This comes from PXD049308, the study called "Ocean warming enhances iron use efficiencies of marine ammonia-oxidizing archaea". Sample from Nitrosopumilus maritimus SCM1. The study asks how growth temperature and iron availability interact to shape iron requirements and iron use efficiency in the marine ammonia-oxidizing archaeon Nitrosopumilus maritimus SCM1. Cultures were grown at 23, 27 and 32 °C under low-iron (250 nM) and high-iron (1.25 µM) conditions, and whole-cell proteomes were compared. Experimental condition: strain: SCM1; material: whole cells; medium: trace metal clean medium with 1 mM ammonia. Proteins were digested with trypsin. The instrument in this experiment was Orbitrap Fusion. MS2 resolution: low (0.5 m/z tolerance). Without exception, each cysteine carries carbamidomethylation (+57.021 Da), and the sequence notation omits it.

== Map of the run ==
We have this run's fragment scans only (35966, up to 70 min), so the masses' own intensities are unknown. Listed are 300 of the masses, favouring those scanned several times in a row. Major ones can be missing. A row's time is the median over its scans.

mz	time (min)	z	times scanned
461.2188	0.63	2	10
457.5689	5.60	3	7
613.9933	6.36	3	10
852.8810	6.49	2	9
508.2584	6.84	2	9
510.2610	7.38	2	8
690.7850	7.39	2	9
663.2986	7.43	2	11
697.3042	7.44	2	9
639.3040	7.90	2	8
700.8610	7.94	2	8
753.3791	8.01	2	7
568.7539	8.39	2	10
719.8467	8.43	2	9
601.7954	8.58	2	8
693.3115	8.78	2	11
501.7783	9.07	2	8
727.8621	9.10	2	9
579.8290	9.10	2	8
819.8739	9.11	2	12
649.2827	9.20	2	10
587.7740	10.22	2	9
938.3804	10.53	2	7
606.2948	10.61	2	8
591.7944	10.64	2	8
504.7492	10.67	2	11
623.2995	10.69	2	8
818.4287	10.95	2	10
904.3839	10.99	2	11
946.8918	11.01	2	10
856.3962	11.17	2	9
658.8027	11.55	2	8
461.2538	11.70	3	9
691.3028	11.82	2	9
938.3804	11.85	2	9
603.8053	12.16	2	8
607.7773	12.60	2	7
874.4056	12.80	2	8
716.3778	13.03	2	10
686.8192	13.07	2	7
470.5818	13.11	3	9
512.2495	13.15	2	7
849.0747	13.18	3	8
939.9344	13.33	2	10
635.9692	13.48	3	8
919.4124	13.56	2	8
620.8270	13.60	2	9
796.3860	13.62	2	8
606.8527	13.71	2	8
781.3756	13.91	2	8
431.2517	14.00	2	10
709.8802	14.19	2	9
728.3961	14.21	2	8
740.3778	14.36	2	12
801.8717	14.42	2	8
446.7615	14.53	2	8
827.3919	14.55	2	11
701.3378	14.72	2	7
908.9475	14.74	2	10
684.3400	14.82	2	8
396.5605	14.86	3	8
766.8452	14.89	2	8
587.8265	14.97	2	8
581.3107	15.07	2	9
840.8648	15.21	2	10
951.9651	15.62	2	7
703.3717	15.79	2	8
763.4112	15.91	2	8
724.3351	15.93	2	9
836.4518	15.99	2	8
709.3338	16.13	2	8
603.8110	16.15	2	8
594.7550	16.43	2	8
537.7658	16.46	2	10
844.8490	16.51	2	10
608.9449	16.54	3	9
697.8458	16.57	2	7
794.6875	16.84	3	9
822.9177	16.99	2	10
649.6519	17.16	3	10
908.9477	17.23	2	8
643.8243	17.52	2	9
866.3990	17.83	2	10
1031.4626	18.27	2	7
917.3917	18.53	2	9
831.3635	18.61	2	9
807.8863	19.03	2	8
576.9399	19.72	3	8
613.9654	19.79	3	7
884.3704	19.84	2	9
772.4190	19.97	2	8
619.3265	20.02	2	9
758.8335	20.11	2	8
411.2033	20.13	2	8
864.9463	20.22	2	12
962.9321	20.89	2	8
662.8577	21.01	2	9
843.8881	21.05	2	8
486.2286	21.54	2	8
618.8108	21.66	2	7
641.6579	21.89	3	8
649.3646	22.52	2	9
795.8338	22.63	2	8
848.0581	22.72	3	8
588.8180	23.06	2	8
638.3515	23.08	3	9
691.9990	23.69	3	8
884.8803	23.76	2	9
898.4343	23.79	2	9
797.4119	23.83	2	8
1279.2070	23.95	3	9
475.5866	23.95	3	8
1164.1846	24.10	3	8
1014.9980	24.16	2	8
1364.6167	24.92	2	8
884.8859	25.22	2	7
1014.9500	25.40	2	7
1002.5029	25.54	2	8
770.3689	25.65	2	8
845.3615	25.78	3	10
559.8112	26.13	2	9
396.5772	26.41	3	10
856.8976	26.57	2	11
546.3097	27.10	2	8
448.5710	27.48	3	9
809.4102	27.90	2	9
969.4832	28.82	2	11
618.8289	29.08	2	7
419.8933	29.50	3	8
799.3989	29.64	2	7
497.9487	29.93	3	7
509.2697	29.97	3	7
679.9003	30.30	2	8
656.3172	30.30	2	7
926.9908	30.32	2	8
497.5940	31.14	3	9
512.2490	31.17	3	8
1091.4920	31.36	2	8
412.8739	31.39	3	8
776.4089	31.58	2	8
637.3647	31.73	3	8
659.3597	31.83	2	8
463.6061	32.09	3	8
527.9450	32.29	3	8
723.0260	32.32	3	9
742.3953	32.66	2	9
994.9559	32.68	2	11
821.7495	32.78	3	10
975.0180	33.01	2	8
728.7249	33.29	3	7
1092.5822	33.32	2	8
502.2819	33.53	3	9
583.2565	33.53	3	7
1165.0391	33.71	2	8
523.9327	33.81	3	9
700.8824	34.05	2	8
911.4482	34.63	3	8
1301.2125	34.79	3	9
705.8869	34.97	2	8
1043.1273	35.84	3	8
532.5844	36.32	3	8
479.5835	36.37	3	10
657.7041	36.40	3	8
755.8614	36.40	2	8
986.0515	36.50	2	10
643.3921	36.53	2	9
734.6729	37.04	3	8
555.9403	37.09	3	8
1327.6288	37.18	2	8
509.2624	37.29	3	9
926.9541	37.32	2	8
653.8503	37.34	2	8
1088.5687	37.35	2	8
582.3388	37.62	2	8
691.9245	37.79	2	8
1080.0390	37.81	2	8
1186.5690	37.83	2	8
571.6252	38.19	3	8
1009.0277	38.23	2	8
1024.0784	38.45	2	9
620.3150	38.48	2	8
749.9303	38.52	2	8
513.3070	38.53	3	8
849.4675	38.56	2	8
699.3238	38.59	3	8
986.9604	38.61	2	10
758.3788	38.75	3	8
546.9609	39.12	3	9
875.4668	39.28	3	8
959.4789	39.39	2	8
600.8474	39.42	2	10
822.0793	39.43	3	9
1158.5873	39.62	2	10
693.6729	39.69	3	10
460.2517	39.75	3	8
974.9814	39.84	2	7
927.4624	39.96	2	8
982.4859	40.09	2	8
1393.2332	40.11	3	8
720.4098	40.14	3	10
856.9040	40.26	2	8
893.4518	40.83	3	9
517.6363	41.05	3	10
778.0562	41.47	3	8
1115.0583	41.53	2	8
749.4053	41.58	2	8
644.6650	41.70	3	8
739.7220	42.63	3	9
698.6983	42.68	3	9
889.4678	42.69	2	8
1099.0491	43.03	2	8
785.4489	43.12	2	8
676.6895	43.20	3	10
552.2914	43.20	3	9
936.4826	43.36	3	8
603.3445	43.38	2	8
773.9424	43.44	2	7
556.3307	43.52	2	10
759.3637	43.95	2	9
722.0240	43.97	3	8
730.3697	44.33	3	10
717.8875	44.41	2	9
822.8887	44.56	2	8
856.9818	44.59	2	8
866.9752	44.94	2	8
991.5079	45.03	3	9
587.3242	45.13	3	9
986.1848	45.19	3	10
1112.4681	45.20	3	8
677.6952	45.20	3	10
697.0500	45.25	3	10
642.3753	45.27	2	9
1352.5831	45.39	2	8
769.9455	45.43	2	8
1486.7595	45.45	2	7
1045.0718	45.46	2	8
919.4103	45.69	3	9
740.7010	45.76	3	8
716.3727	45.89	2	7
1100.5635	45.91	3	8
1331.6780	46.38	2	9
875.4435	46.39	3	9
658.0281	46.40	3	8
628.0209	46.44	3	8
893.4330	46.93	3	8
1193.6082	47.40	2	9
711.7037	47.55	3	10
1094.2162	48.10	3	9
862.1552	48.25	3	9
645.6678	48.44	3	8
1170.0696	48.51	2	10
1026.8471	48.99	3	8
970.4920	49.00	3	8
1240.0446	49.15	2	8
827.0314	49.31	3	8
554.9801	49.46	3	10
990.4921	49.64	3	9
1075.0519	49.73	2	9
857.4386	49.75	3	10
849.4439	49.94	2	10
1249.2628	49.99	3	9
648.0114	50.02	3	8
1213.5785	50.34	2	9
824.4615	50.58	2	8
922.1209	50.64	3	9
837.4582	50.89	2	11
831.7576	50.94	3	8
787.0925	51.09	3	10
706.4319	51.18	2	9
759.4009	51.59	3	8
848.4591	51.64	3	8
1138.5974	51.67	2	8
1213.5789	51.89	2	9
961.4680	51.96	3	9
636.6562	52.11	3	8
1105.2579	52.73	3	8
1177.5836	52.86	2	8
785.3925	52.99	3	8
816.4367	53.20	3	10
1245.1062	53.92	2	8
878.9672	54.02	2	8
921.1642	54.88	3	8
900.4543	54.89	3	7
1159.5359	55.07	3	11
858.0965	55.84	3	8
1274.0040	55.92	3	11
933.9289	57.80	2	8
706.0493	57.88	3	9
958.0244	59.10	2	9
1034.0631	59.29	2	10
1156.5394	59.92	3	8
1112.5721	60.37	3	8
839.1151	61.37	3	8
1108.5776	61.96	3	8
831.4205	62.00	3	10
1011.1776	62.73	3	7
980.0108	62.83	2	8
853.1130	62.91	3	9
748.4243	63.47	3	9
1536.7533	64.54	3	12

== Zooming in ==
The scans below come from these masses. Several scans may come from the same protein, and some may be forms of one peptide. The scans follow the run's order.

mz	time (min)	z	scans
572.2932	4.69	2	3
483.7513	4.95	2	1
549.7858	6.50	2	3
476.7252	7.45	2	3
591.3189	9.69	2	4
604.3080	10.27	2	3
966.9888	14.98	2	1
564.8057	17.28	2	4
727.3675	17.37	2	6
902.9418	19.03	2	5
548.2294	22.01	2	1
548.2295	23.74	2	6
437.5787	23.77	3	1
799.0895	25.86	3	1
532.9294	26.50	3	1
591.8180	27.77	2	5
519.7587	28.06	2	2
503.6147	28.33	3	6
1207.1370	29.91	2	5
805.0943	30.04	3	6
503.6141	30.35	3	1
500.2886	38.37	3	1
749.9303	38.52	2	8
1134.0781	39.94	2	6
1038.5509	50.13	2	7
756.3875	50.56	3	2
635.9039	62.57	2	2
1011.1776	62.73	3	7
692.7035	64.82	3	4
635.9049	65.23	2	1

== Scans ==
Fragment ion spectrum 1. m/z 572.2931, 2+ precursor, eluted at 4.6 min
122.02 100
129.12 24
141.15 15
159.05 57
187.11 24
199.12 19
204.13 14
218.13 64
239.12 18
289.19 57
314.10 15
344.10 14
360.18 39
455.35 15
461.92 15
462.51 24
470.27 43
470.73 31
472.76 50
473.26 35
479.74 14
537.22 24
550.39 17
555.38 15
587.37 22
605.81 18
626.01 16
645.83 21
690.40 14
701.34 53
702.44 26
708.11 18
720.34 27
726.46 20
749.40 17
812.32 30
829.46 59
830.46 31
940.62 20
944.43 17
Rank 1: DAQQNNIAAAK
Posterior probability: 0.99
Other contenders: none
Source protein: Thermosome (Nmar_1577, A9A5Z5)
Fragment matches: y2 at 218.13, y3 at 289.19, y4 at 360.18, y5 at 473.26, y6 at 587.37, y7 at 701.34, y8 at 829.46, y9^2 at 479.74, b2 at 187.11, y1-H2O at 129.12, a2 at 159.05, y7 13C at 702.44, y8 13C at 830.46

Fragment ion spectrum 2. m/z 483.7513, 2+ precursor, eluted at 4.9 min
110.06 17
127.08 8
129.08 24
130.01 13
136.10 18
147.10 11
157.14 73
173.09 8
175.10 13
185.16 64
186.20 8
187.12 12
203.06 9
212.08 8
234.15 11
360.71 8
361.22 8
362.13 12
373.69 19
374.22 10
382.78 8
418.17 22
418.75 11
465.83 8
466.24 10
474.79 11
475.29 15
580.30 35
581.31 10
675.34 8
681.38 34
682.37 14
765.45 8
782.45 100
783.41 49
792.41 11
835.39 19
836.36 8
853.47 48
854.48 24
Rank 1: IATTSMQSK
Posterior probability: 0.99
Other contenders: none
Source protein: Thermosome (Nmar_1577, A9A5Z5)
Fragment matches: y1 at 147.10, y2 at 234.15, y3 at 362.13, y5 at 580.30, y6 at 681.38, y7 at 782.45, y8 at 853.47, b2 at 185.16, y1-H2O at 129.08, y8-H2O at 835.39, a2 at 157.14, a8 at 792.41, parent-H2O^2 at 474.79, y5 13C at 581.31, y6 13C at 682.37, y7 13C at 783.41, y8 13C at 854.48

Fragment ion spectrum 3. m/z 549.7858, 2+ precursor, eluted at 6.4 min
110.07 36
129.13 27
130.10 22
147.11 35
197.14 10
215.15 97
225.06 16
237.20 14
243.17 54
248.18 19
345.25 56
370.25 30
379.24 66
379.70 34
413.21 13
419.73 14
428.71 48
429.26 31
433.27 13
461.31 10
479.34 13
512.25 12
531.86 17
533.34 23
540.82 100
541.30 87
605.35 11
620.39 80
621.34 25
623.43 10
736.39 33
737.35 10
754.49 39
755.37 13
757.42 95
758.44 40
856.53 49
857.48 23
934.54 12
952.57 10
Rank 1: EIVHSGMPTK
Posterior probability: 0.99
Other contenders: none
Source protein: Thermosome (Nmar_1577, A9A5Z5)
Fragment matches: y1 at 147.11, y2 at 248.18, y3 at 345.25, y5 at 533.34, y6 at 620.39, y7 at 757.42, y7^2 at 379.24, y8 at 856.53, y8^2 at 428.71, b2 at 243.17, b4 at 479.34, b6 at 623.43, b7 at 754.49, y1-H2O at 129.13, y7-H2O^2 at 370.25, y8-H2O^2 at 419.73, b2-H2O at 225.06, b4-H2O at 461.31, b6-H2O at 605.35, b7-H2O at 736.39, b9-H2O at 934.54, a2 at 215.15, b9 or y9-NH3 at 952.57, parent-H2O^2 at 540.82, imm. H at 110.07, y6 13C at 621.34, b7-H2O 13C at 737.35, b7 13C at 755.37, y7 13C at 758.44, y8 13C at 857.48

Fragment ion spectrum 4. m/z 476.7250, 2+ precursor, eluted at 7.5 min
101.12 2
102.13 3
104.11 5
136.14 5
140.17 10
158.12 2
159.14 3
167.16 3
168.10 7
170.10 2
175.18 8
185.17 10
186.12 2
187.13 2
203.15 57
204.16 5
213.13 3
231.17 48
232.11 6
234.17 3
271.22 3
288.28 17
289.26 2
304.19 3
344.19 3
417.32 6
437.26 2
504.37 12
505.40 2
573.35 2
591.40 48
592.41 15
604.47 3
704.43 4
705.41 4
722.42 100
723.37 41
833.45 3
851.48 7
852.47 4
Rank 1: TEMSSEIR
Posterior probability: 0.99
Other contenders: none
Source protein: Thermosome (Nmar_1577, A9A5Z5)
Fragment matches: y1 at 175.18, y2 at 288.28, y3 at 417.32, y4 at 504.37, y5 at 591.40, y6 at 722.42, y7 at 851.48, b2 at 231.17, y1-NH3 at 158.12, y2-NH3 at 271.22, y5-H2O at 573.35, y6-H2O at 704.43, y6-NH3 at 705.41, y7-H2O at 833.45, b2-H2O at 213.13, b3-H2O at 344.19, a2 at 203.15, imm. M at 104.11, y4 13C at 505.40, y5 13C at 592.41, y6 13C at 723.37, y7 13C at 852.47

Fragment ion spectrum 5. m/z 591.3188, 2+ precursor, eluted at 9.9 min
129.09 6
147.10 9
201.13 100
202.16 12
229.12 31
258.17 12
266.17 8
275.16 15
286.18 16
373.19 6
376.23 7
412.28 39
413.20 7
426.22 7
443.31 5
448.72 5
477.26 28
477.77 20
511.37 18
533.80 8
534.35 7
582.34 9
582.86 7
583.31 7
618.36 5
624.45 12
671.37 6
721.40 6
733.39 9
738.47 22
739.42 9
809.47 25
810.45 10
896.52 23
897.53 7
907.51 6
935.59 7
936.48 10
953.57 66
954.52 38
Rank 1: DLGSANLVHQK
Posterior probability: 0.99
Other contenders: none
Source protein: Thermosome (Nmar_1577, A9A5Z5)
Fragment matches: y1 at 147.10, y2 at 275.16, y3 at 412.28, y4 at 511.37, y5 at 624.45, y6 at 738.47, y7 at 809.47, y8 at 896.52, y8^2 at 448.72, y9 at 953.57, y9^2 at 477.26, y10^2 at 533.80, b2 at 229.12, b3 at 286.18, b4 at 373.19, b7 at 671.37, b9 at 907.51, y1-H2O at 129.09, y6-NH3 at 721.40, y9-H2O at 935.59, y9-NH3 at 936.48, b5-H2O at 426.22, a2 at 201.13, a3 or y2-NH3 at 258.17, parent-H2O^2 at 582.34, y3 13C at 413.20, y6 13C at 739.42, y7 13C at 810.45, y8 13C at 897.53, y9 13C at 954.52

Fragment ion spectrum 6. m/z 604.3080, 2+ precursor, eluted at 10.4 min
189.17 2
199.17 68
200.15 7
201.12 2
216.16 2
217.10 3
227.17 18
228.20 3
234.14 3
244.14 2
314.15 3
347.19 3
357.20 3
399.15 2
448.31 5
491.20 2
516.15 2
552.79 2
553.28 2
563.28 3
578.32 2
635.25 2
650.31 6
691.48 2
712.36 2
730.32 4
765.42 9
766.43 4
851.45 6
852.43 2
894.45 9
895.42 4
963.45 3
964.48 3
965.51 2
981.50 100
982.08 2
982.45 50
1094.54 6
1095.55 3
Rank 1: LISEDSDTLSK
Posterior probability: 0.99
Other contenders: none
Source protein: Thermosome (Nmar_1577, A9A5Z5)
Fragment matches: y2 at 234.14, y3 at 347.19, y4 at 448.31, y5 at 563.28, y6 at 650.31, y7 at 765.42, y8 at 894.45, y9 at 981.50, y9^2 at 491.20, y10 at 1094.54, b2 at 227.17, b3 at 314.15, y2-H2O at 216.16, y2-NH3 at 217.10, y9-H2O at 963.45, a2 at 199.17, y7 13C at 766.43, y8 13C at 895.42, y10 13C at 1095.55

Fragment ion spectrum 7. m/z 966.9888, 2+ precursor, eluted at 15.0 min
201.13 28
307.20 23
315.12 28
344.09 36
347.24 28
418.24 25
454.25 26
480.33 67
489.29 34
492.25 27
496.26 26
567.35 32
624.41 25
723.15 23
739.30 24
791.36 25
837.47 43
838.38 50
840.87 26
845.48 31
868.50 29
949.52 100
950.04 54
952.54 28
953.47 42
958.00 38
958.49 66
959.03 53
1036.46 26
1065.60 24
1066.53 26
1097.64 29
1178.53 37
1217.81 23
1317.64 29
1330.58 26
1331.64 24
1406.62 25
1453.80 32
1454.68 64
Rank 1: KDVHSSTIIDGYQAAAEK
Posterior probability: 0.99
Other contenders: none
Source protein: Thermosome (Nmar_1577, A9A5Z5)
Fragment matches: y3 at 347.24, y4 at 418.24, y5 at 489.29, y8 at 837.47, y9 at 952.54, y10 at 1065.60, y11 at 1178.53, y14 at 1453.80, y16^2 at 845.48, b4 at 480.33, b5 at 567.35, b8 at 868.50, b13^2 at 723.15, a3 at 315.12, parent-H2O^2 at 958.00

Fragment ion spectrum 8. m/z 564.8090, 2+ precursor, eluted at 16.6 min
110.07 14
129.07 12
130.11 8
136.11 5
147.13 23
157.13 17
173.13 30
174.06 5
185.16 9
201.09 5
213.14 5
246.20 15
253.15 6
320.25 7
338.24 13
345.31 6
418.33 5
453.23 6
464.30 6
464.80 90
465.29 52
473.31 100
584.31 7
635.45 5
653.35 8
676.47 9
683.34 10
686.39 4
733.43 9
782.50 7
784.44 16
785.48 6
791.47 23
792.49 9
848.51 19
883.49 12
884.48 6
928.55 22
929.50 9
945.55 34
Rank 1: SIHDSLMVVK
Posterior probability: 0.99
Other contenders: none
Source protein: Thermosome (Nmar_1577, A9A5Z5)
Fragment matches: y1 at 147.13, y2 at 246.20, y3 at 345.31, y6 at 676.47, y7 at 791.47, y8 at 928.55, y8^2 at 464.80, b2 at 201.09, b3 at 338.24, b4 at 453.23, b6 at 653.35, b7 at 784.44, b8 at 883.49, y1-H2O at 129.07, b3-H2O at 320.25, b6-H2O at 635.45, a2 at 173.13, imm. H at 110.07, b7 13C at 785.48, y7 13C at 792.49, b8 13C at 884.48, y8 13C at 929.50

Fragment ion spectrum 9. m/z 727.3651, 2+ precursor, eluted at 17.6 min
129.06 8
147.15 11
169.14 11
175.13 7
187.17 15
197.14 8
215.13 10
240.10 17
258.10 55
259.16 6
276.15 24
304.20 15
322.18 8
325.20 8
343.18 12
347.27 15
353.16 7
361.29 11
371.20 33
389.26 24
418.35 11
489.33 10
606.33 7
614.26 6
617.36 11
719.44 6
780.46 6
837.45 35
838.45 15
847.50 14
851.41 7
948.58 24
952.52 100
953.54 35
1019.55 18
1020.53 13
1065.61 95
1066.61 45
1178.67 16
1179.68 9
Against scan 7, the neutral mass is about 479.25 Da lighter. Shared peaks include that scan's y3, y4, y5, y8, y9 and y10. Shifted by that mass: that scan's b8 to 389.26 (b4 here).
Rank 1: SSTIIDGYQAAAEK
Posterior probability: 0.99
Other contenders: none
Source protein: Thermosome (Nmar_1577, A9A5Z5)
Fragment matches: y3 at 347.27, y4 at 418.35, y5 at 489.33, y7 at 780.46, y8 at 837.45, y9 at 952.52, y10 at 1065.61, b2 at 175.13, b4 at 389.26, y1-H2O at 129.06, b3-H2O at 258.10, b4-H2O at 371.20, b9-NH3 at 948.58, b10-NH3 at 1019.55, a4 at 361.29, y1 or a2 at 147.15, b3 or y2 at 276.15, y6 or b6 at 617.36, y11 or b12 at 1178.67, y8 13C at 838.45, y9 13C at 953.54, b10-NH3 13C at 1020.53, y10 13C at 1066.61

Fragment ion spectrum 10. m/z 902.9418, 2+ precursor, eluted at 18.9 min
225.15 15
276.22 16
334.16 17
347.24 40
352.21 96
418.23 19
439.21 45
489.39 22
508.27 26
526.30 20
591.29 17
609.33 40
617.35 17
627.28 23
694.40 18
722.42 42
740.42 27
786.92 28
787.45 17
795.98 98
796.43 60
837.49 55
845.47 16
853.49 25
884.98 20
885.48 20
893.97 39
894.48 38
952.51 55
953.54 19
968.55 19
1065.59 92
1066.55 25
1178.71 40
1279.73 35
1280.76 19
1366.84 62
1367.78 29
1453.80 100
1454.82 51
Against scan 7, the neutral mass is about 128.09 Da lighter. Recurring here: that scan's y4, y5, y8, y9, y10, y11, y14 and y16^2. Moved by the same mass: scan 7's b4 to 352.21 (b3 here), b5 to 439.21 (b4 here), b8 to 740.42 (b7 here).
Rank 1: DVHSSTIIDGYQAAAEK
Posterior probability: 0.99
Other contenders: none
Source protein: Thermosome (Nmar_1577, A9A5Z5)
Fragment matches: y2 at 276.22, y3 at 347.24, y4 at 418.23, y5 at 489.39, y6 at 617.35, y8 at 837.49, y9 at 952.51, y10 at 1065.59, y11 at 1178.71, y12 at 1279.73, y13 at 1366.84, y14 at 1453.80, y15^2 at 795.98, y16^2 at 845.47, b3 at 352.21, b4 at 439.21, b5 at 526.30, b6 at 627.28, b7 at 740.42, b8 at 853.49, b9 at 968.55, b13^2 at 694.40, y15-H2O^2 at 786.92, b3-H2O at 334.16, b5-H2O at 508.27, b6-H2O at 609.33, b7-H2O at 722.42, parent-H2O^2 at 893.97, y9 13C at 953.54, y10 13C at 1066.55, y12 13C at 1280.76, y13 13C at 1367.78, y14 13C at 1454.82

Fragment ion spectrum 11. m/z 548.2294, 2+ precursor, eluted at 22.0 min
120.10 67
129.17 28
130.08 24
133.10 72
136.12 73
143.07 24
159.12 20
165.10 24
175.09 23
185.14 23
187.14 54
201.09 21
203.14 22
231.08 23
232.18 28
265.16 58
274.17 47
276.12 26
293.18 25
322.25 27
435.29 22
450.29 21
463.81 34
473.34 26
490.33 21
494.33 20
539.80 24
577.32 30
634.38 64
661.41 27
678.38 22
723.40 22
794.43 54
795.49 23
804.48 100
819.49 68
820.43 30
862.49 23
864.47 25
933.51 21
Rank 1: DWADNFDGR
Posterior probability: 0.99
Other contenders: none
Source protein: Thermosome (Nmar_1577, A9A5Z5)
Fragment matches: y1 at 175.09, y2 at 232.18, y4 at 494.33, y6 at 723.40, y7 at 794.43, b7 at 864.47, a2 at 274.17, imm. F at 120.10, imm. W at 159.12, y7 13C at 795.49

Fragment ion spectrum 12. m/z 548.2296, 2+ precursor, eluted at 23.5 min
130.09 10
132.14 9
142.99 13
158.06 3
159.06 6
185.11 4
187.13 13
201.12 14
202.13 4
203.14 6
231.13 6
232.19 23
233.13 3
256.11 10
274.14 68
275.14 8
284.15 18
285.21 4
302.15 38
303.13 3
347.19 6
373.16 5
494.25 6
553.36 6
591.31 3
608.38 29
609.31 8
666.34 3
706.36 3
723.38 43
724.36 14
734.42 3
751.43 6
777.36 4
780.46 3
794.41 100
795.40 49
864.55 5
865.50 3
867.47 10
Same precursor as scan 11. Recurring here: scan 11's y2, y4, y6 and y7.
Rank 1: DWADNFDGR
Posterior probability: 0.99
Other contenders: none
Source protein: Thermosome (Nmar_1577, A9A5Z5)
Fragment matches: y2 at 232.19, y3 at 347.19, y4 at 494.25, y5 at 608.38, y6 at 723.38, y7 at 794.41, b2 at 302.15, b3 at 373.16, y1-NH3 at 158.06, y5-NH3 at 591.31, y6-NH3 at 706.36, y7-NH3 at 777.36, b2-H2O at 284.15, a2 at 274.14, imm. W at 159.06, y5 13C at 609.31, y6 13C at 724.36, y7 13C at 795.40

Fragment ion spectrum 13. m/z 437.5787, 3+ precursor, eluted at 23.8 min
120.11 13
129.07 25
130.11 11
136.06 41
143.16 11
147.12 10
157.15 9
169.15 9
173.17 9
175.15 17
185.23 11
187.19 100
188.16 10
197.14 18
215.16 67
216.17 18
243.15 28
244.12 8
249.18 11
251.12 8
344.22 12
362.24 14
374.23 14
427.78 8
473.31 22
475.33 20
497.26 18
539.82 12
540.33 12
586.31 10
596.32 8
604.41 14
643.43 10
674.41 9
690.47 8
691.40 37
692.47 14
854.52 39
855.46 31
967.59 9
Rank 1: TLEIYSELSKK
Posterior probability: 0.99
Other contenders: none
Source protein: Thermosome (Nmar_1577, A9A5Z5)
Fragment matches: y1 at 147.12, y3 at 362.24, y4 at 475.33, y5 at 604.41, y6 at 691.40, y7 at 854.52, y7^2 at 427.78, y8 at 967.59, b2 at 215.16, b3 at 344.22, y1-H2O at 129.07, y6-NH3 at 674.41, y9-H2O^2 at 539.82, y10-H2O^2 at 596.32, b2-H2O at 197.14, a2 at 187.19, imm. Y at 136.06, y6 13C at 692.47

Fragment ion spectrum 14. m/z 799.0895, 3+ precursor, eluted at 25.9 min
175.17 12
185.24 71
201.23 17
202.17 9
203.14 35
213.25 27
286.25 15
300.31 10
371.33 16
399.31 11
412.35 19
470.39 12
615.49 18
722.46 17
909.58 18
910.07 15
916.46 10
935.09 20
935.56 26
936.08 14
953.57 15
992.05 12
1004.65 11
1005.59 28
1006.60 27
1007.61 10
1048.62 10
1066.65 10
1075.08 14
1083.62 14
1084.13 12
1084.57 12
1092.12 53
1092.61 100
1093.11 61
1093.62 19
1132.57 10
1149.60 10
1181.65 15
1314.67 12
Rank 1: VISNIDDLSEKDLGSANLVHQK
Posterior probability: 0.90
Other contenders: none
Source protein: Thermosome (Nmar_1577, A9A5Z5)
Fragment matches: y3 at 412.35, y9 at 953.57, y10 at 1066.65, y11 at 1181.65, y17^2 at 935.09, y20^2 at 1092.12, b2 at 213.25, b3 at 300.31, a2 at 185.24, y19^2 or y10-H2O at 1048.62

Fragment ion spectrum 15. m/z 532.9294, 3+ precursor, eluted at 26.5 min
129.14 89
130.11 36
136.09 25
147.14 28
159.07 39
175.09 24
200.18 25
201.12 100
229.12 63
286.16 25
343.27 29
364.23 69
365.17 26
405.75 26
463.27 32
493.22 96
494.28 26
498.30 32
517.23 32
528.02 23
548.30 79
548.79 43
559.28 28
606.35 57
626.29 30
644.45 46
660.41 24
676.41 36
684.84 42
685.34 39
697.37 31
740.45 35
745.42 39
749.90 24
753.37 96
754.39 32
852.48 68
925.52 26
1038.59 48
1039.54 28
Rank 1: VESDKWVFIEGCK
Posterior probability: 0.99
Other contenders: none
Source protein: Thermosome (Nmar_1577, A9A5Z5)
Fragment matches: y1 at 147.14, y3 at 364.23, y4 at 493.22, y5 at 606.35, y6 at 753.37, y7 at 852.48, y8 at 1038.59, y11^2 at 684.84, b2 at 229.12, b5 at 559.28, b6 at 745.42, y1-H2O at 129.14, a2 at 201.12, imm. W at 159.07, y4 13C at 494.28, y6 13C at 754.39, y8 13C at 1039.54

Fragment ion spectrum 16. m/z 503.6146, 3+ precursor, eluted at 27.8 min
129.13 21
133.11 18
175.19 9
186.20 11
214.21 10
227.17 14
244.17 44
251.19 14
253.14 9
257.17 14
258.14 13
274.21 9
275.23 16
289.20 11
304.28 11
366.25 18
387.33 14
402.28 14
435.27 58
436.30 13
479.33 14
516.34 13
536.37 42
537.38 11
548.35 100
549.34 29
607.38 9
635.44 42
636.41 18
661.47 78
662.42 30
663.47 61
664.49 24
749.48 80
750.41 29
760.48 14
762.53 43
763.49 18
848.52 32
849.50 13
Rank 1: LHDIGVNVLICQK
Posterior probability: 0.99
Other contenders: none
Source protein: Thermosome (Nmar_1577, A9A5Z5)
Fragment matches: y2 at 275.23, y3 at 435.27, y4 at 548.35, y5 at 661.47, y6 at 760.48, b2 at 251.19, b3 at 366.25, b4 at 479.33, b5 at 536.37, b6 at 635.44, b7 at 749.48, b8 at 848.52, y1-H2O at 129.13, y2-H2O at 257.17, y3 13C at 436.30, b5 13C at 537.38, y4 13C at 549.34, b6 13C at 636.41, y5 13C at 662.42, b7 13C at 750.41, b8 13C at 849.50

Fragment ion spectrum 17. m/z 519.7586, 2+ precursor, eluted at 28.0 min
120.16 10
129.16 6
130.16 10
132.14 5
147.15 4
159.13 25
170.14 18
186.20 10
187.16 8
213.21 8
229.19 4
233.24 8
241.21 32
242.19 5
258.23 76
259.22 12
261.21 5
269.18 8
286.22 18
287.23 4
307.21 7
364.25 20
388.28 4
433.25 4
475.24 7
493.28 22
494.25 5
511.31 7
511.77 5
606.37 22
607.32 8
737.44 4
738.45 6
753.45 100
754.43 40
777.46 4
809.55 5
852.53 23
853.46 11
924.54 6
Against scan 15, the neutral mass is about 558.26 Da lighter. The peaks in common include that scan's y1, y3, y4, y5, y6 and y7.
Rank 1: WVFIEGCK
Posterior probability: 0.99
Other contenders: none
Source protein: Thermosome (Nmar_1577, A9A5Z5)
Fragment matches: y1 at 147.15, y2 at 307.21, y3 at 364.25, y4 at 493.28, y5 at 606.37, y6 at 753.45, y7 at 852.53, b2 at 286.22, b3 at 433.25, y1-H2O at 129.16, y1-NH3 at 130.16, y4-H2O at 475.24, b2-NH3 at 269.18, a2 at 258.23, imm. F at 120.16, y4 13C at 494.25, y5 13C at 607.32, y6 13C at 754.43, y7 13C at 853.46

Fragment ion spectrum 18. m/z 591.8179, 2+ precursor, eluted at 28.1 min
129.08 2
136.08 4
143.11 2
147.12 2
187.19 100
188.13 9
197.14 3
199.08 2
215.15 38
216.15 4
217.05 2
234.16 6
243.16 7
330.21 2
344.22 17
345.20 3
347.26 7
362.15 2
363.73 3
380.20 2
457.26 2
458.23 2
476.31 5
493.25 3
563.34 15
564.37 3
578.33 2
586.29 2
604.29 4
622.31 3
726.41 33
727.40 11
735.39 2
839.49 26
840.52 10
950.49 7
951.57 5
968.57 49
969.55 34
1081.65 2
Against scan 13, the neutral mass is about 128.09 Da lighter. The peaks in common include scan 13's b2, b3 and y1. Moved by the same mass: that scan's y3 to 234.16 (y2 here), y4 to 347.26 (y3 here), y5 to 476.31 (y4 here), y6 to 563.34 (y5 here), y7 to 726.41 (y6 here).
Rank 1: TLEIYSELSK
Posterior probability: 0.99
Other contenders: none
Source protein: Thermosome (Nmar_1577, A9A5Z5)
Fragment matches: y1 at 147.12, y2 at 234.16, y3 at 347.26, y4 at 476.31, y5 at 563.34, y6 at 726.41, y6^2 at 363.73, y7 at 839.49, y8 at 968.57, y9 at 1081.65, b2 at 215.15, b3 at 344.22, b4 at 457.26, y8-H2O at 950.49, b2-H2O at 197.14, a2 at 187.19, imm. Y at 136.08, y5 13C at 564.37, y6 13C at 727.40, y7 13C at 840.52, y8 13C at 969.55

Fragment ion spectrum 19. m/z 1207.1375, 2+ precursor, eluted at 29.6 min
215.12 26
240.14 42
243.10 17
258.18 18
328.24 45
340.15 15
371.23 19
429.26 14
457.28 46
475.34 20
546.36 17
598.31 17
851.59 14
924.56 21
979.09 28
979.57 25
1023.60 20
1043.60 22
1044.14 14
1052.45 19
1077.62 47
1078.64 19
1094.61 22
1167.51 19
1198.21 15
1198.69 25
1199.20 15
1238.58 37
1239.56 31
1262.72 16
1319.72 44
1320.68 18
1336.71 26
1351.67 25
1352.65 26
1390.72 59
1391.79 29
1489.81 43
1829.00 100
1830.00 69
Rank 1: DVIEKPEIVAGGGAPESFAASQLK
Posterior probability: 0.99
Other contenders: none
Source protein: Thermosome (Nmar_1577, A9A5Z5)
Fragment matches: y4 at 475.34, y5 at 546.36, y8 at 851.59, y10 at 1077.62, y13 at 1262.72, y14 at 1319.72, y15 at 1390.72, y16 at 1489.81, y19 at 1829.00, y20^2 at 979.09, y21^2 at 1043.60, b2 at 215.12, b3 at 328.24, b4 at 457.28, b8 at 924.56, b9 at 1023.60, b10 at 1094.61, b14 at 1336.71, y3-NH3 at 371.23, a4 at 429.26, parent-H2O^2 at 1198.21, y10 13C at 1078.64, y14 13C at 1320.68, y15 13C at 1391.79, y19 13C at 1830.00

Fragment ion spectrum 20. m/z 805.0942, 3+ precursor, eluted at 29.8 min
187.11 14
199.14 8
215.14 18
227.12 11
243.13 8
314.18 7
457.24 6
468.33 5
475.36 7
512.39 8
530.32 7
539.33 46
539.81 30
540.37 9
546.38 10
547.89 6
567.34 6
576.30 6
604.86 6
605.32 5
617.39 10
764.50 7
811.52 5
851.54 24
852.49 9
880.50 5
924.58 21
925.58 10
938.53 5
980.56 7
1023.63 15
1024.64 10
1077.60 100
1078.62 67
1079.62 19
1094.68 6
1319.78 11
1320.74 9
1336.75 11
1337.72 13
Same neutral mass as scan 19, in a different charge state and at about the same time. Recurring here: that scan's b9, b10, b14, y4, y5, y8, y10 and y14.
Rank 1: DVIEKPEIVAGGGAPESFAASQLK
Posterior probability: 0.99
Other contenders: none
Source protein: Thermosome (Nmar_1577, A9A5Z5)
Fragment matches: y4 at 475.36, y5 at 546.38, y6 at 617.39, y7 at 764.50, y8 at 851.54, y9 at 980.56, y10 at 1077.60, y10^2 at 539.33, y14 at 1319.78, b2 at 215.14, b4 at 457.24, b7 at 811.52, b8 at 924.58, b9 at 1023.63, b9^2 at 512.39, b10 at 1094.68, b10^2 at 547.89, b11^2 at 576.30, b12^2 at 604.86, b14 at 1336.75, y2-NH3 at 243.13, b5-H2O at 567.34, a2 at 187.11, y8 13C at 852.49, b8 13C at 925.58, b9 13C at 1024.64, y10 13C at 1078.62, y14 13C at 1320.74

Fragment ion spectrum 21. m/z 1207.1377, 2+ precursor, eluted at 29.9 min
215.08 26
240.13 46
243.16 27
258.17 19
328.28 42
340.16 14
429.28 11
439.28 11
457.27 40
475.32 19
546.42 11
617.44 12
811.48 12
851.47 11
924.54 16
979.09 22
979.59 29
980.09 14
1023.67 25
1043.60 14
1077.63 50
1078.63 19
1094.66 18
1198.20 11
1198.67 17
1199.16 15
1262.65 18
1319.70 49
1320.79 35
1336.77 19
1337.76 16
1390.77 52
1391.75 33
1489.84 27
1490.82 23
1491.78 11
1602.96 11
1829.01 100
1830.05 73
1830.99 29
The same neutral mass as scan 20, in a different charge state and at about the same time. Recurring here: that scan's b10, b14, y4, y5, y6, y8, y10 and y14.
Rank 1: DVIEKPEIVAGGGAPESFAASQLK
Posterior probability: 0.99
Other contenders: none
Source protein: Thermosome (Nmar_1577, A9A5Z5)
Fragment matches: y4 at 475.32, y5 at 546.42, y6 at 617.44, y8 at 851.47, y10 at 1077.63, y13 at 1262.65, y14 at 1319.70, y15 at 1390.77, y16 at 1489.84, y17 at 1602.96, y19 at 1829.01, y20^2 at 979.09, y21^2 at 1043.60, b2 at 215.08, b3 at 328.28, b4 at 457.27, b7 at 811.48, b8 at 924.54, b9 at 1023.67, b10 at 1094.66, b14 at 1336.77, y2-NH3 at 243.16, b4-H2O at 439.28, a4 at 429.28, parent-H2O^2 at 1198.20, y10 13C at 1078.63, y14 13C at 1320.79, b14 13C at 1337.76, y15 13C at 1391.75, y16 13C at 1490.82, y19 13C at 1830.05

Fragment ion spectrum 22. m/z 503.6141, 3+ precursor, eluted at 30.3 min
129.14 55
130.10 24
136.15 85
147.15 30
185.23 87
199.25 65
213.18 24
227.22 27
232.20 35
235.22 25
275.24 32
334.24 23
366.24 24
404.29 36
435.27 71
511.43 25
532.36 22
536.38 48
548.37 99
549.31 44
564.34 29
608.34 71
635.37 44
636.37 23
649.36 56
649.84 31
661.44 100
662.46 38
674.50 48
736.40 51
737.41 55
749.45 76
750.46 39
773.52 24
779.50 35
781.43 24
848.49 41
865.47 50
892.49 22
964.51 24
Same precursor as scan 16, but 3 min later. The peaks in common include scan 16's b5, b6, b7, b8, y2, y3, y4 and y5.
Rank 1: LHDIGVNVLICQK
Posterior probability: 0.99
Other contenders: none
Source protein: Thermosome (Nmar_1577, A9A5Z5)
Fragment matches: y1 at 147.15, y2 at 275.24, y3 at 435.27, y4 at 548.37, y5 at 661.44, b3 at 366.24, b5 at 536.38, b6 at 635.37, b7 at 749.45, b8 at 848.49, y1-H2O at 129.14, y4 13C at 549.31, b6 13C at 636.37, y5 13C at 662.46, b7 13C at 750.46

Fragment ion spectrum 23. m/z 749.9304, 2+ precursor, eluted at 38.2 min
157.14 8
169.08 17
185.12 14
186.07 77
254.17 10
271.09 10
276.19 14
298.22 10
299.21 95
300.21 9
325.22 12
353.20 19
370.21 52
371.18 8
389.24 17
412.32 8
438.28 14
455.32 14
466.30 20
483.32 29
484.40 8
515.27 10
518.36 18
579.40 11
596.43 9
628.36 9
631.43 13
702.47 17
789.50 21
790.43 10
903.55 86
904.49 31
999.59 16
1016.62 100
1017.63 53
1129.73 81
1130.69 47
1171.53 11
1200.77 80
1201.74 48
Rank 1: ANIALLNSALEIEK
Posterior probability: 0.99
Other contenders: none
Source protein: Thermosome (Nmar_1577, A9A5Z5)
Fragment matches: y2 at 276.19, y3 at 389.24, y4 at 518.36, y5 at 631.43, y6 at 702.47, y7 at 789.50, y8 at 903.55, y9 at 1016.62, y10 at 1129.73, y11 at 1200.77, b2 at 186.07, b3 at 299.21, b4 at 370.21, b5 at 483.32, b6 at 596.43, y9-NH3 at 999.59, b2-NH3 at 169.08, b4-NH3 at 353.20, b5-NH3 at 466.30, b6-NH3 at 579.40, a3 at 271.09, a5 at 455.32, b4 13C at 371.18, b5 13C at 484.40, y7 13C at 790.43, y8 13C at 904.49, y9 13C at 1017.63, y10 13C at 1130.69, y11 13C at 1201.74

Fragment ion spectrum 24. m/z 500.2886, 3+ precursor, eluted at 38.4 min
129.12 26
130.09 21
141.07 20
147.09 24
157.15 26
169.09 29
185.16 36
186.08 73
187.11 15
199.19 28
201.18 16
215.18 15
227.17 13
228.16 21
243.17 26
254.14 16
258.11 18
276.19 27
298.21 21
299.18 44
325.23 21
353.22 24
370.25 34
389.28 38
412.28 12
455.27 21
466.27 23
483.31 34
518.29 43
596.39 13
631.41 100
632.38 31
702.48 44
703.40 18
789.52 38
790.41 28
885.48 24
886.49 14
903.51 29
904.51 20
Same neutral mass as scan 23, at another charge and at about the same time. Recurring here: scan 23's b6, y2, y3, y4, y5, y6, y7 and y8.
Rank 1: ANIALLNSALEIEK
Posterior probability: 0.99
Other contenders: none
Source protein: Thermosome (Nmar_1577, A9A5Z5)
Fragment matches: y1 at 147.09, y2 at 276.19, y3 at 389.28, y4 at 518.29, y5 at 631.41, y6 at 702.48, y7 at 789.52, y8 at 903.51, b2 at 186.08, b3 at 299.18, b4 at 370.25, b5 at 483.31, b6 at 596.39, y1-H2O at 129.12, y8-H2O at 885.48, b2-NH3 at 169.09, b4-NH3 at 353.22, b5-NH3 at 466.27, y5 13C at 632.38, y6 13C at 703.40, y8-H2O 13C at 886.49, y8 13C at 904.51

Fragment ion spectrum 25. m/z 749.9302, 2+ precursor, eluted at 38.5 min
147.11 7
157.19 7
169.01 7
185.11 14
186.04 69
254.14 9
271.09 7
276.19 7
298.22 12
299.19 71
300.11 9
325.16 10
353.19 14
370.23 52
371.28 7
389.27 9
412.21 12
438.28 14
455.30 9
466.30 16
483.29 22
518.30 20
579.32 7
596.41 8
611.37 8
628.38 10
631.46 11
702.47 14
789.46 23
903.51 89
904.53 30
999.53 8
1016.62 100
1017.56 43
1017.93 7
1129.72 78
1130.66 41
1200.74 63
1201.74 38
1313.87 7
Same precursor as scan 23 and at about the same time. Recurring here: scan 23's y4, y5, y6, y7, y8, y9, y10 and y11.
Rank 1: ANIALLNSALEIEK
Posterior probability: 0.99
Other contenders: none
Source protein: Thermosome (Nmar_1577, A9A5Z5)
Fragment matches: y1 at 147.11, y2 at 276.19, y3 at 389.27, y4 at 518.30, y5 at 631.46, y6 at 702.47, y7 at 789.46, y8 at 903.51, y9 at 1016.62, y10 at 1129.72, y11 at 1200.74, y12 at 1313.87, b2 at 186.04, b3 at 299.19, b4 at 370.23, b5 at 483.29, b6 at 596.41, y9-NH3 at 999.53, b2-NH3 at 169.01, b4-NH3 at 353.19, b5-NH3 at 466.30, b6-NH3 at 579.32, a3 at 271.09, a5 at 455.30, y8 13C at 904.53, y9 13C at 1017.56, y10 13C at 1130.66, y11 13C at 1201.74

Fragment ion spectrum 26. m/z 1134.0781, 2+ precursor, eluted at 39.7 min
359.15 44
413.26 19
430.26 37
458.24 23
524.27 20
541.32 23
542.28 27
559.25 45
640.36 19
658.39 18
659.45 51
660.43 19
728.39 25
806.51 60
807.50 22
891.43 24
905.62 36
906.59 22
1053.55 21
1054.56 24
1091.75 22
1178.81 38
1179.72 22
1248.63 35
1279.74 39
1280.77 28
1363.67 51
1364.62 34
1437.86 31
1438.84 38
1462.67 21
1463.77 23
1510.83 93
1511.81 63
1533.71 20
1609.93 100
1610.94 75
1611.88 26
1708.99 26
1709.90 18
Rank 1: TVDNEVGDGTTSSVVFGGTLLAK
Posterior probability: 0.90
Other contenders: none
Source protein: Thermosome (Nmar_1577, A9A5Z5)
Fragment matches: y7 at 659.45, y8 at 806.51, y9 at 905.62, y11 at 1091.75, y12 at 1178.81, y13 at 1279.74, y15 at 1437.86, y17 at 1609.93, y18 at 1708.99, b4 at 430.26, b5 at 559.25, b6 at 658.39, b4-NH3 at 413.26, b5-H2O at 541.32, b5-NH3 at 542.28, b6-H2O at 640.36, y7 13C at 660.43, y8 13C at 807.50, y9 13C at 906.59, y12 13C at 1179.72, y13 13C at 1280.77, y17 13C at 1610.94, y18 13C at 1709.90

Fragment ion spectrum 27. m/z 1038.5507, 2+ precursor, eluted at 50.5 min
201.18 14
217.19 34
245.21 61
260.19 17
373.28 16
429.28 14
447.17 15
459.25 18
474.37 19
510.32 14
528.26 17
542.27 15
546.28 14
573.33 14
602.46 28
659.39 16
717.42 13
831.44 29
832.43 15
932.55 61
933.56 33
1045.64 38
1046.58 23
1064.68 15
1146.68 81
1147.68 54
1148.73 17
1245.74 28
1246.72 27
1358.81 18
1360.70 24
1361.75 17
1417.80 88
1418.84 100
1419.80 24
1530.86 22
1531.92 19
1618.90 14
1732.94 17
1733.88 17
Rank 1: MLVDSLGDVTITNDGATILK
Posterior probability: 0.99
Other contenders: none
Source protein: Thermosome (Nmar_1577, A9A5Z5)
Fragment matches: y2 at 260.19, y3 at 373.28, y4 at 474.37, y6 at 602.46, y7 at 717.42, y9 at 932.55, y10 at 1045.64, y11 at 1146.68, y12 at 1245.74, y13 at 1360.70, y14 at 1417.80, y15 at 1530.86, y17 at 1732.94, b2 at 245.21, b4 at 459.25, b5 at 546.28, b6 at 659.39, b5-H2O at 528.26, a2 at 217.19, b8 or y8 at 831.44, y9 13C at 933.56, y10 13C at 1046.58, y11 13C at 1147.68, y12 13C at 1246.72, y13 13C at 1361.75, y15 13C at 1531.92, y17 13C at 1733.88

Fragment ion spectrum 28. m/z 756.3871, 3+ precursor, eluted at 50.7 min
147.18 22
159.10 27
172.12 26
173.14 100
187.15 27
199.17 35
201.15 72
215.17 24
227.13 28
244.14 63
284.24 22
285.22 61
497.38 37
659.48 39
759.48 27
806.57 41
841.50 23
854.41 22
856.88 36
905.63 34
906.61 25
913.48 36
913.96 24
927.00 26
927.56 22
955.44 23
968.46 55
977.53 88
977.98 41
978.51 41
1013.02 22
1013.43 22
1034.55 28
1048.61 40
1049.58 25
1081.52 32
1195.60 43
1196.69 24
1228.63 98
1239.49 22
Same neutral mass as scan 26, at another charge, but 11 min later. Recurring here: that scan's y7, y8 and y9.
Rank 1: TVDNEVGDGTTSSVVFGGTLLAK
Posterior probability: 0.60
Other contenders: SIITGDGADELFAGYNFLVHK 0.15; other 0.25
More than one peptide fits the precursor and some of the fragments.
Source protein: Thermosome (Nmar_1577, A9A5Z5), if the peptide is right
Fragment matches for the first candidate: y1 at 147.18, y7 at 659.48, y8 at 806.57, y9 at 905.63, b2 at 201.15, a2 at 173.14, y9 13C at 906.61

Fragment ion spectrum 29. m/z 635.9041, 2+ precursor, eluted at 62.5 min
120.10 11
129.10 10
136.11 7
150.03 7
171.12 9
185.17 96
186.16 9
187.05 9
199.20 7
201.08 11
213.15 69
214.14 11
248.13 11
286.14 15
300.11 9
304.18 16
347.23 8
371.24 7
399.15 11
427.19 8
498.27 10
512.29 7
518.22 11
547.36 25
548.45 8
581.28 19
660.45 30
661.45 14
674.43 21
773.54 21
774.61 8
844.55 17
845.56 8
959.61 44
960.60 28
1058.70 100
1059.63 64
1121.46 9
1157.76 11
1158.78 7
Rank 1: IVVDAILSIVTK
Posterior probability: 0.99
Other contenders: none
Source protein: Thermosome (Nmar_1577, A9A5Z5)
Fragment matches: y2 at 248.13, y3 at 347.23, y5 at 547.36, y6 at 660.45, y7 at 773.54, y8 at 844.55, y9 at 959.61, y10 at 1058.70, y11 at 1157.76, b2 at 213.15, b4 at 427.19, b5 at 498.27, y1-H2O at 129.10, a2 at 185.17, y5 13C at 548.45, y6 13C at 661.45, y7 13C at 774.61, y8 13C at 845.56, y9 13C at 960.60, y10 13C at 1059.63, y11 13C at 1158.78

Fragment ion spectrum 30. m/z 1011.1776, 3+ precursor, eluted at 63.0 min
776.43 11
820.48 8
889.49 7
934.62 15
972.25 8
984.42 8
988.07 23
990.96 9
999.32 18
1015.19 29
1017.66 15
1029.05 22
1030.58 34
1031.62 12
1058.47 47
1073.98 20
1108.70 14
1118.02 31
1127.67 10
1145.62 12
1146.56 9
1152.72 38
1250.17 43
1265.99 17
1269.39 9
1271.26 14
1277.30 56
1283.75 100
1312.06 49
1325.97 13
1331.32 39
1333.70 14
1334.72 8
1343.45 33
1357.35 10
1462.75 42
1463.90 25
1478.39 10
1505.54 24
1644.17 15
Rank 1: YAEALEVIPLTIAENAGMDPIDTMANLR
Posterior probability: 0.90
Other contenders: none
Source protein: Thermosome (Nmar_1577, A9A5Z5)
Fragment matches: y7 at 820.48, y9 at 1030.58, y10 at 1145.62, y12 at 1333.70, b7 at 776.43, b8 at 889.49, y10-H2O at 1127.67, b24-H2O^2 at 1271.26, y9 13C at 1031.62, y10 13C at 1146.56

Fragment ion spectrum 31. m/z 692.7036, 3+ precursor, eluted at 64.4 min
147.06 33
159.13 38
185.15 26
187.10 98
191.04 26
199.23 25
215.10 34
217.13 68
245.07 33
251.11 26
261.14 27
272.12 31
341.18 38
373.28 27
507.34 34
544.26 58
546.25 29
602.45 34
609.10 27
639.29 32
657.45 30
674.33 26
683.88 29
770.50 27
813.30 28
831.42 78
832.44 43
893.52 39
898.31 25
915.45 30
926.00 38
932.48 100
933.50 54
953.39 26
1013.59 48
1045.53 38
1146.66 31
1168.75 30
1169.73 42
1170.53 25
Same neutral mass as scan 27, at another charge, but 14 min later. Recurring here: that scan's b2, b5, y3, y6, y9, y10 and y11.
Rank 1: MLVDSLGDVTITNDGATILK
Posterior probability: 0.90
Other contenders: none
Source protein: Thermosome (Nmar_1577, A9A5Z5)
Fragment matches: y1 at 147.06, y3 at 373.28, y3^2 at 187.10, y6 at 602.45, y8 at 831.42, y9 at 932.48, y10 at 1045.53, y11 at 1146.66, b2 at 245.07, b5 at 546.25, y9-NH3 at 915.45, b10-H2O^2 at 507.34, a2 at 217.13, b8-H2O or y8-H2O at 813.30, y8 13C at 832.44, y9 13C at 933.50

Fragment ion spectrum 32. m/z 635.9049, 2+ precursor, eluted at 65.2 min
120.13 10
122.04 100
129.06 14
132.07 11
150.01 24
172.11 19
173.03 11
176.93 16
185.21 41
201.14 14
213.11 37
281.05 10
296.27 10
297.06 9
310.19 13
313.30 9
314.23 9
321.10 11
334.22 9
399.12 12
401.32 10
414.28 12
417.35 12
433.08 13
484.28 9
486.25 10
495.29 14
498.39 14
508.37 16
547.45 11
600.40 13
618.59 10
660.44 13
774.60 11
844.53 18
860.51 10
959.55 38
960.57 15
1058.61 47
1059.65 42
The same precursor as scan 29, but 3 min later. Recurring here: that scan's b2, b5, y5, y6, y8, y9 and y10.
Rank 1: IVVDAILSIVTK
Posterior probability: 0.99
Other contenders: none
Source protein: Thermosome (Nmar_1577, A9A5Z5)
Fragment matches: y5 at 547.45, y6 at 660.44, y8 at 844.53, y9 at 959.55, y10 at 1058.61, b2 at 213.11, b5 at 498.39, y1-H2O at 129.06, a2 at 185.21, y9 13C at 960.57

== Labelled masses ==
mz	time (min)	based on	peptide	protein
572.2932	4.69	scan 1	DAQQNNIAAAK	Thermosome (A9A5Z5)
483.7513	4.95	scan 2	IATTSMQSK	Thermosome (A9A5Z5)
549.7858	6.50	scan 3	EIVHSGMPTK	Thermosome (A9A5Z5)
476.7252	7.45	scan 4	TEMSSEIR	Thermosome (A9A5Z5)
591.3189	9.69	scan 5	DLGSANLVHQK	Thermosome (A9A5Z5)
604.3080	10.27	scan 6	LISEDSDTLSK	Thermosome (A9A5Z5)
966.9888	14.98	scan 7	KDVHSSTIIDGYQAAAEK	Thermosome (A9A5Z5)
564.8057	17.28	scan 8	SIHDSLMVVK	Thermosome (A9A5Z5)
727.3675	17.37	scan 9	SSTIIDGYQAAAEK	Thermosome (A9A5Z5)
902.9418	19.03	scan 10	DVHSSTIIDGYQAAAEK	Thermosome (A9A5Z5)
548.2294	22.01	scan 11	DWADNFDGR	Thermosome (A9A5Z5)
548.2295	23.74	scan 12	DWADNFDGR	Thermosome (A9A5Z5)
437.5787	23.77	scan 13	TLEIYSELSKK	Thermosome (A9A5Z5)
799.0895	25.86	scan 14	VISNIDDLSEKDLGSANLVHQK	Thermosome (A9A5Z5)
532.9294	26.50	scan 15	VESDKWVFIEGCK	Thermosome (A9A5Z5)
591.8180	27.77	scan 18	TLEIYSELSK	Thermosome (A9A5Z5)
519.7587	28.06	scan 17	WVFIEGCK	Thermosome (A9A5Z5)
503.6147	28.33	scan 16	LHDIGVNVLICQK	Thermosome (A9A5Z5)
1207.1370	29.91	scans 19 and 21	DVIEKPEIVAGGGAPESFAASQLK	Thermosome (A9A5Z5)
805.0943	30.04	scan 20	DVIEKPEIVAGGGAPESFAASQLK	Thermosome (A9A5Z5)
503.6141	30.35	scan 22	LHDIGVNVLICQK	Thermosome (A9A5Z5)
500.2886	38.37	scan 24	ANIALLNSALEIEK	Thermosome (A9A5Z5)
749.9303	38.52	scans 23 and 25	ANIALLNSALEIEK	Thermosome (A9A5Z5)
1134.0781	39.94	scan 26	TVDNEVGDGTTSSVVFGGTLLAK	Thermosome (A9A5Z5)
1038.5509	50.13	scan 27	MLVDSLGDVTITNDGATILK	Thermosome (A9A5Z5)
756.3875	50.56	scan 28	TVDNEVGDGTTSSVVFGGTLLAK (uncertain)	Thermosome (A9A5Z5), if the peptide is right
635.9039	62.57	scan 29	IVVDAILSIVTK	Thermosome (A9A5Z5)
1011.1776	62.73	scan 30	YAEALEVIPLTIAENAGMDPIDTMANLR	Thermosome (A9A5Z5)
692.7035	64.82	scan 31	MLVDSLGDVTITNDGATILK	Thermosome (A9A5Z5)
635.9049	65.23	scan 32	IVVDAILSIVTK	Thermosome (A9A5Z5)

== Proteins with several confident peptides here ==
- Scans 1, 2, 3, 4, 5, 6, 7, 8, 9, 10, 11, 12, 13, 14, 15, 16, 17, 18, 19, 20, 21, 22, 23, 24, 25, 26, 27, 29, 30, 31 and 32: 23 peptides of Thermosome (Nmar_1577, A9A5Z5). These scans cover residues 26-36, 54-73, 91-113, 120-148, 160-191, 227-236, 240-261, 286-298, 335-356, 358-370, 393-435 and 443-470 of its 540 residues. Scan 28 may belong here too.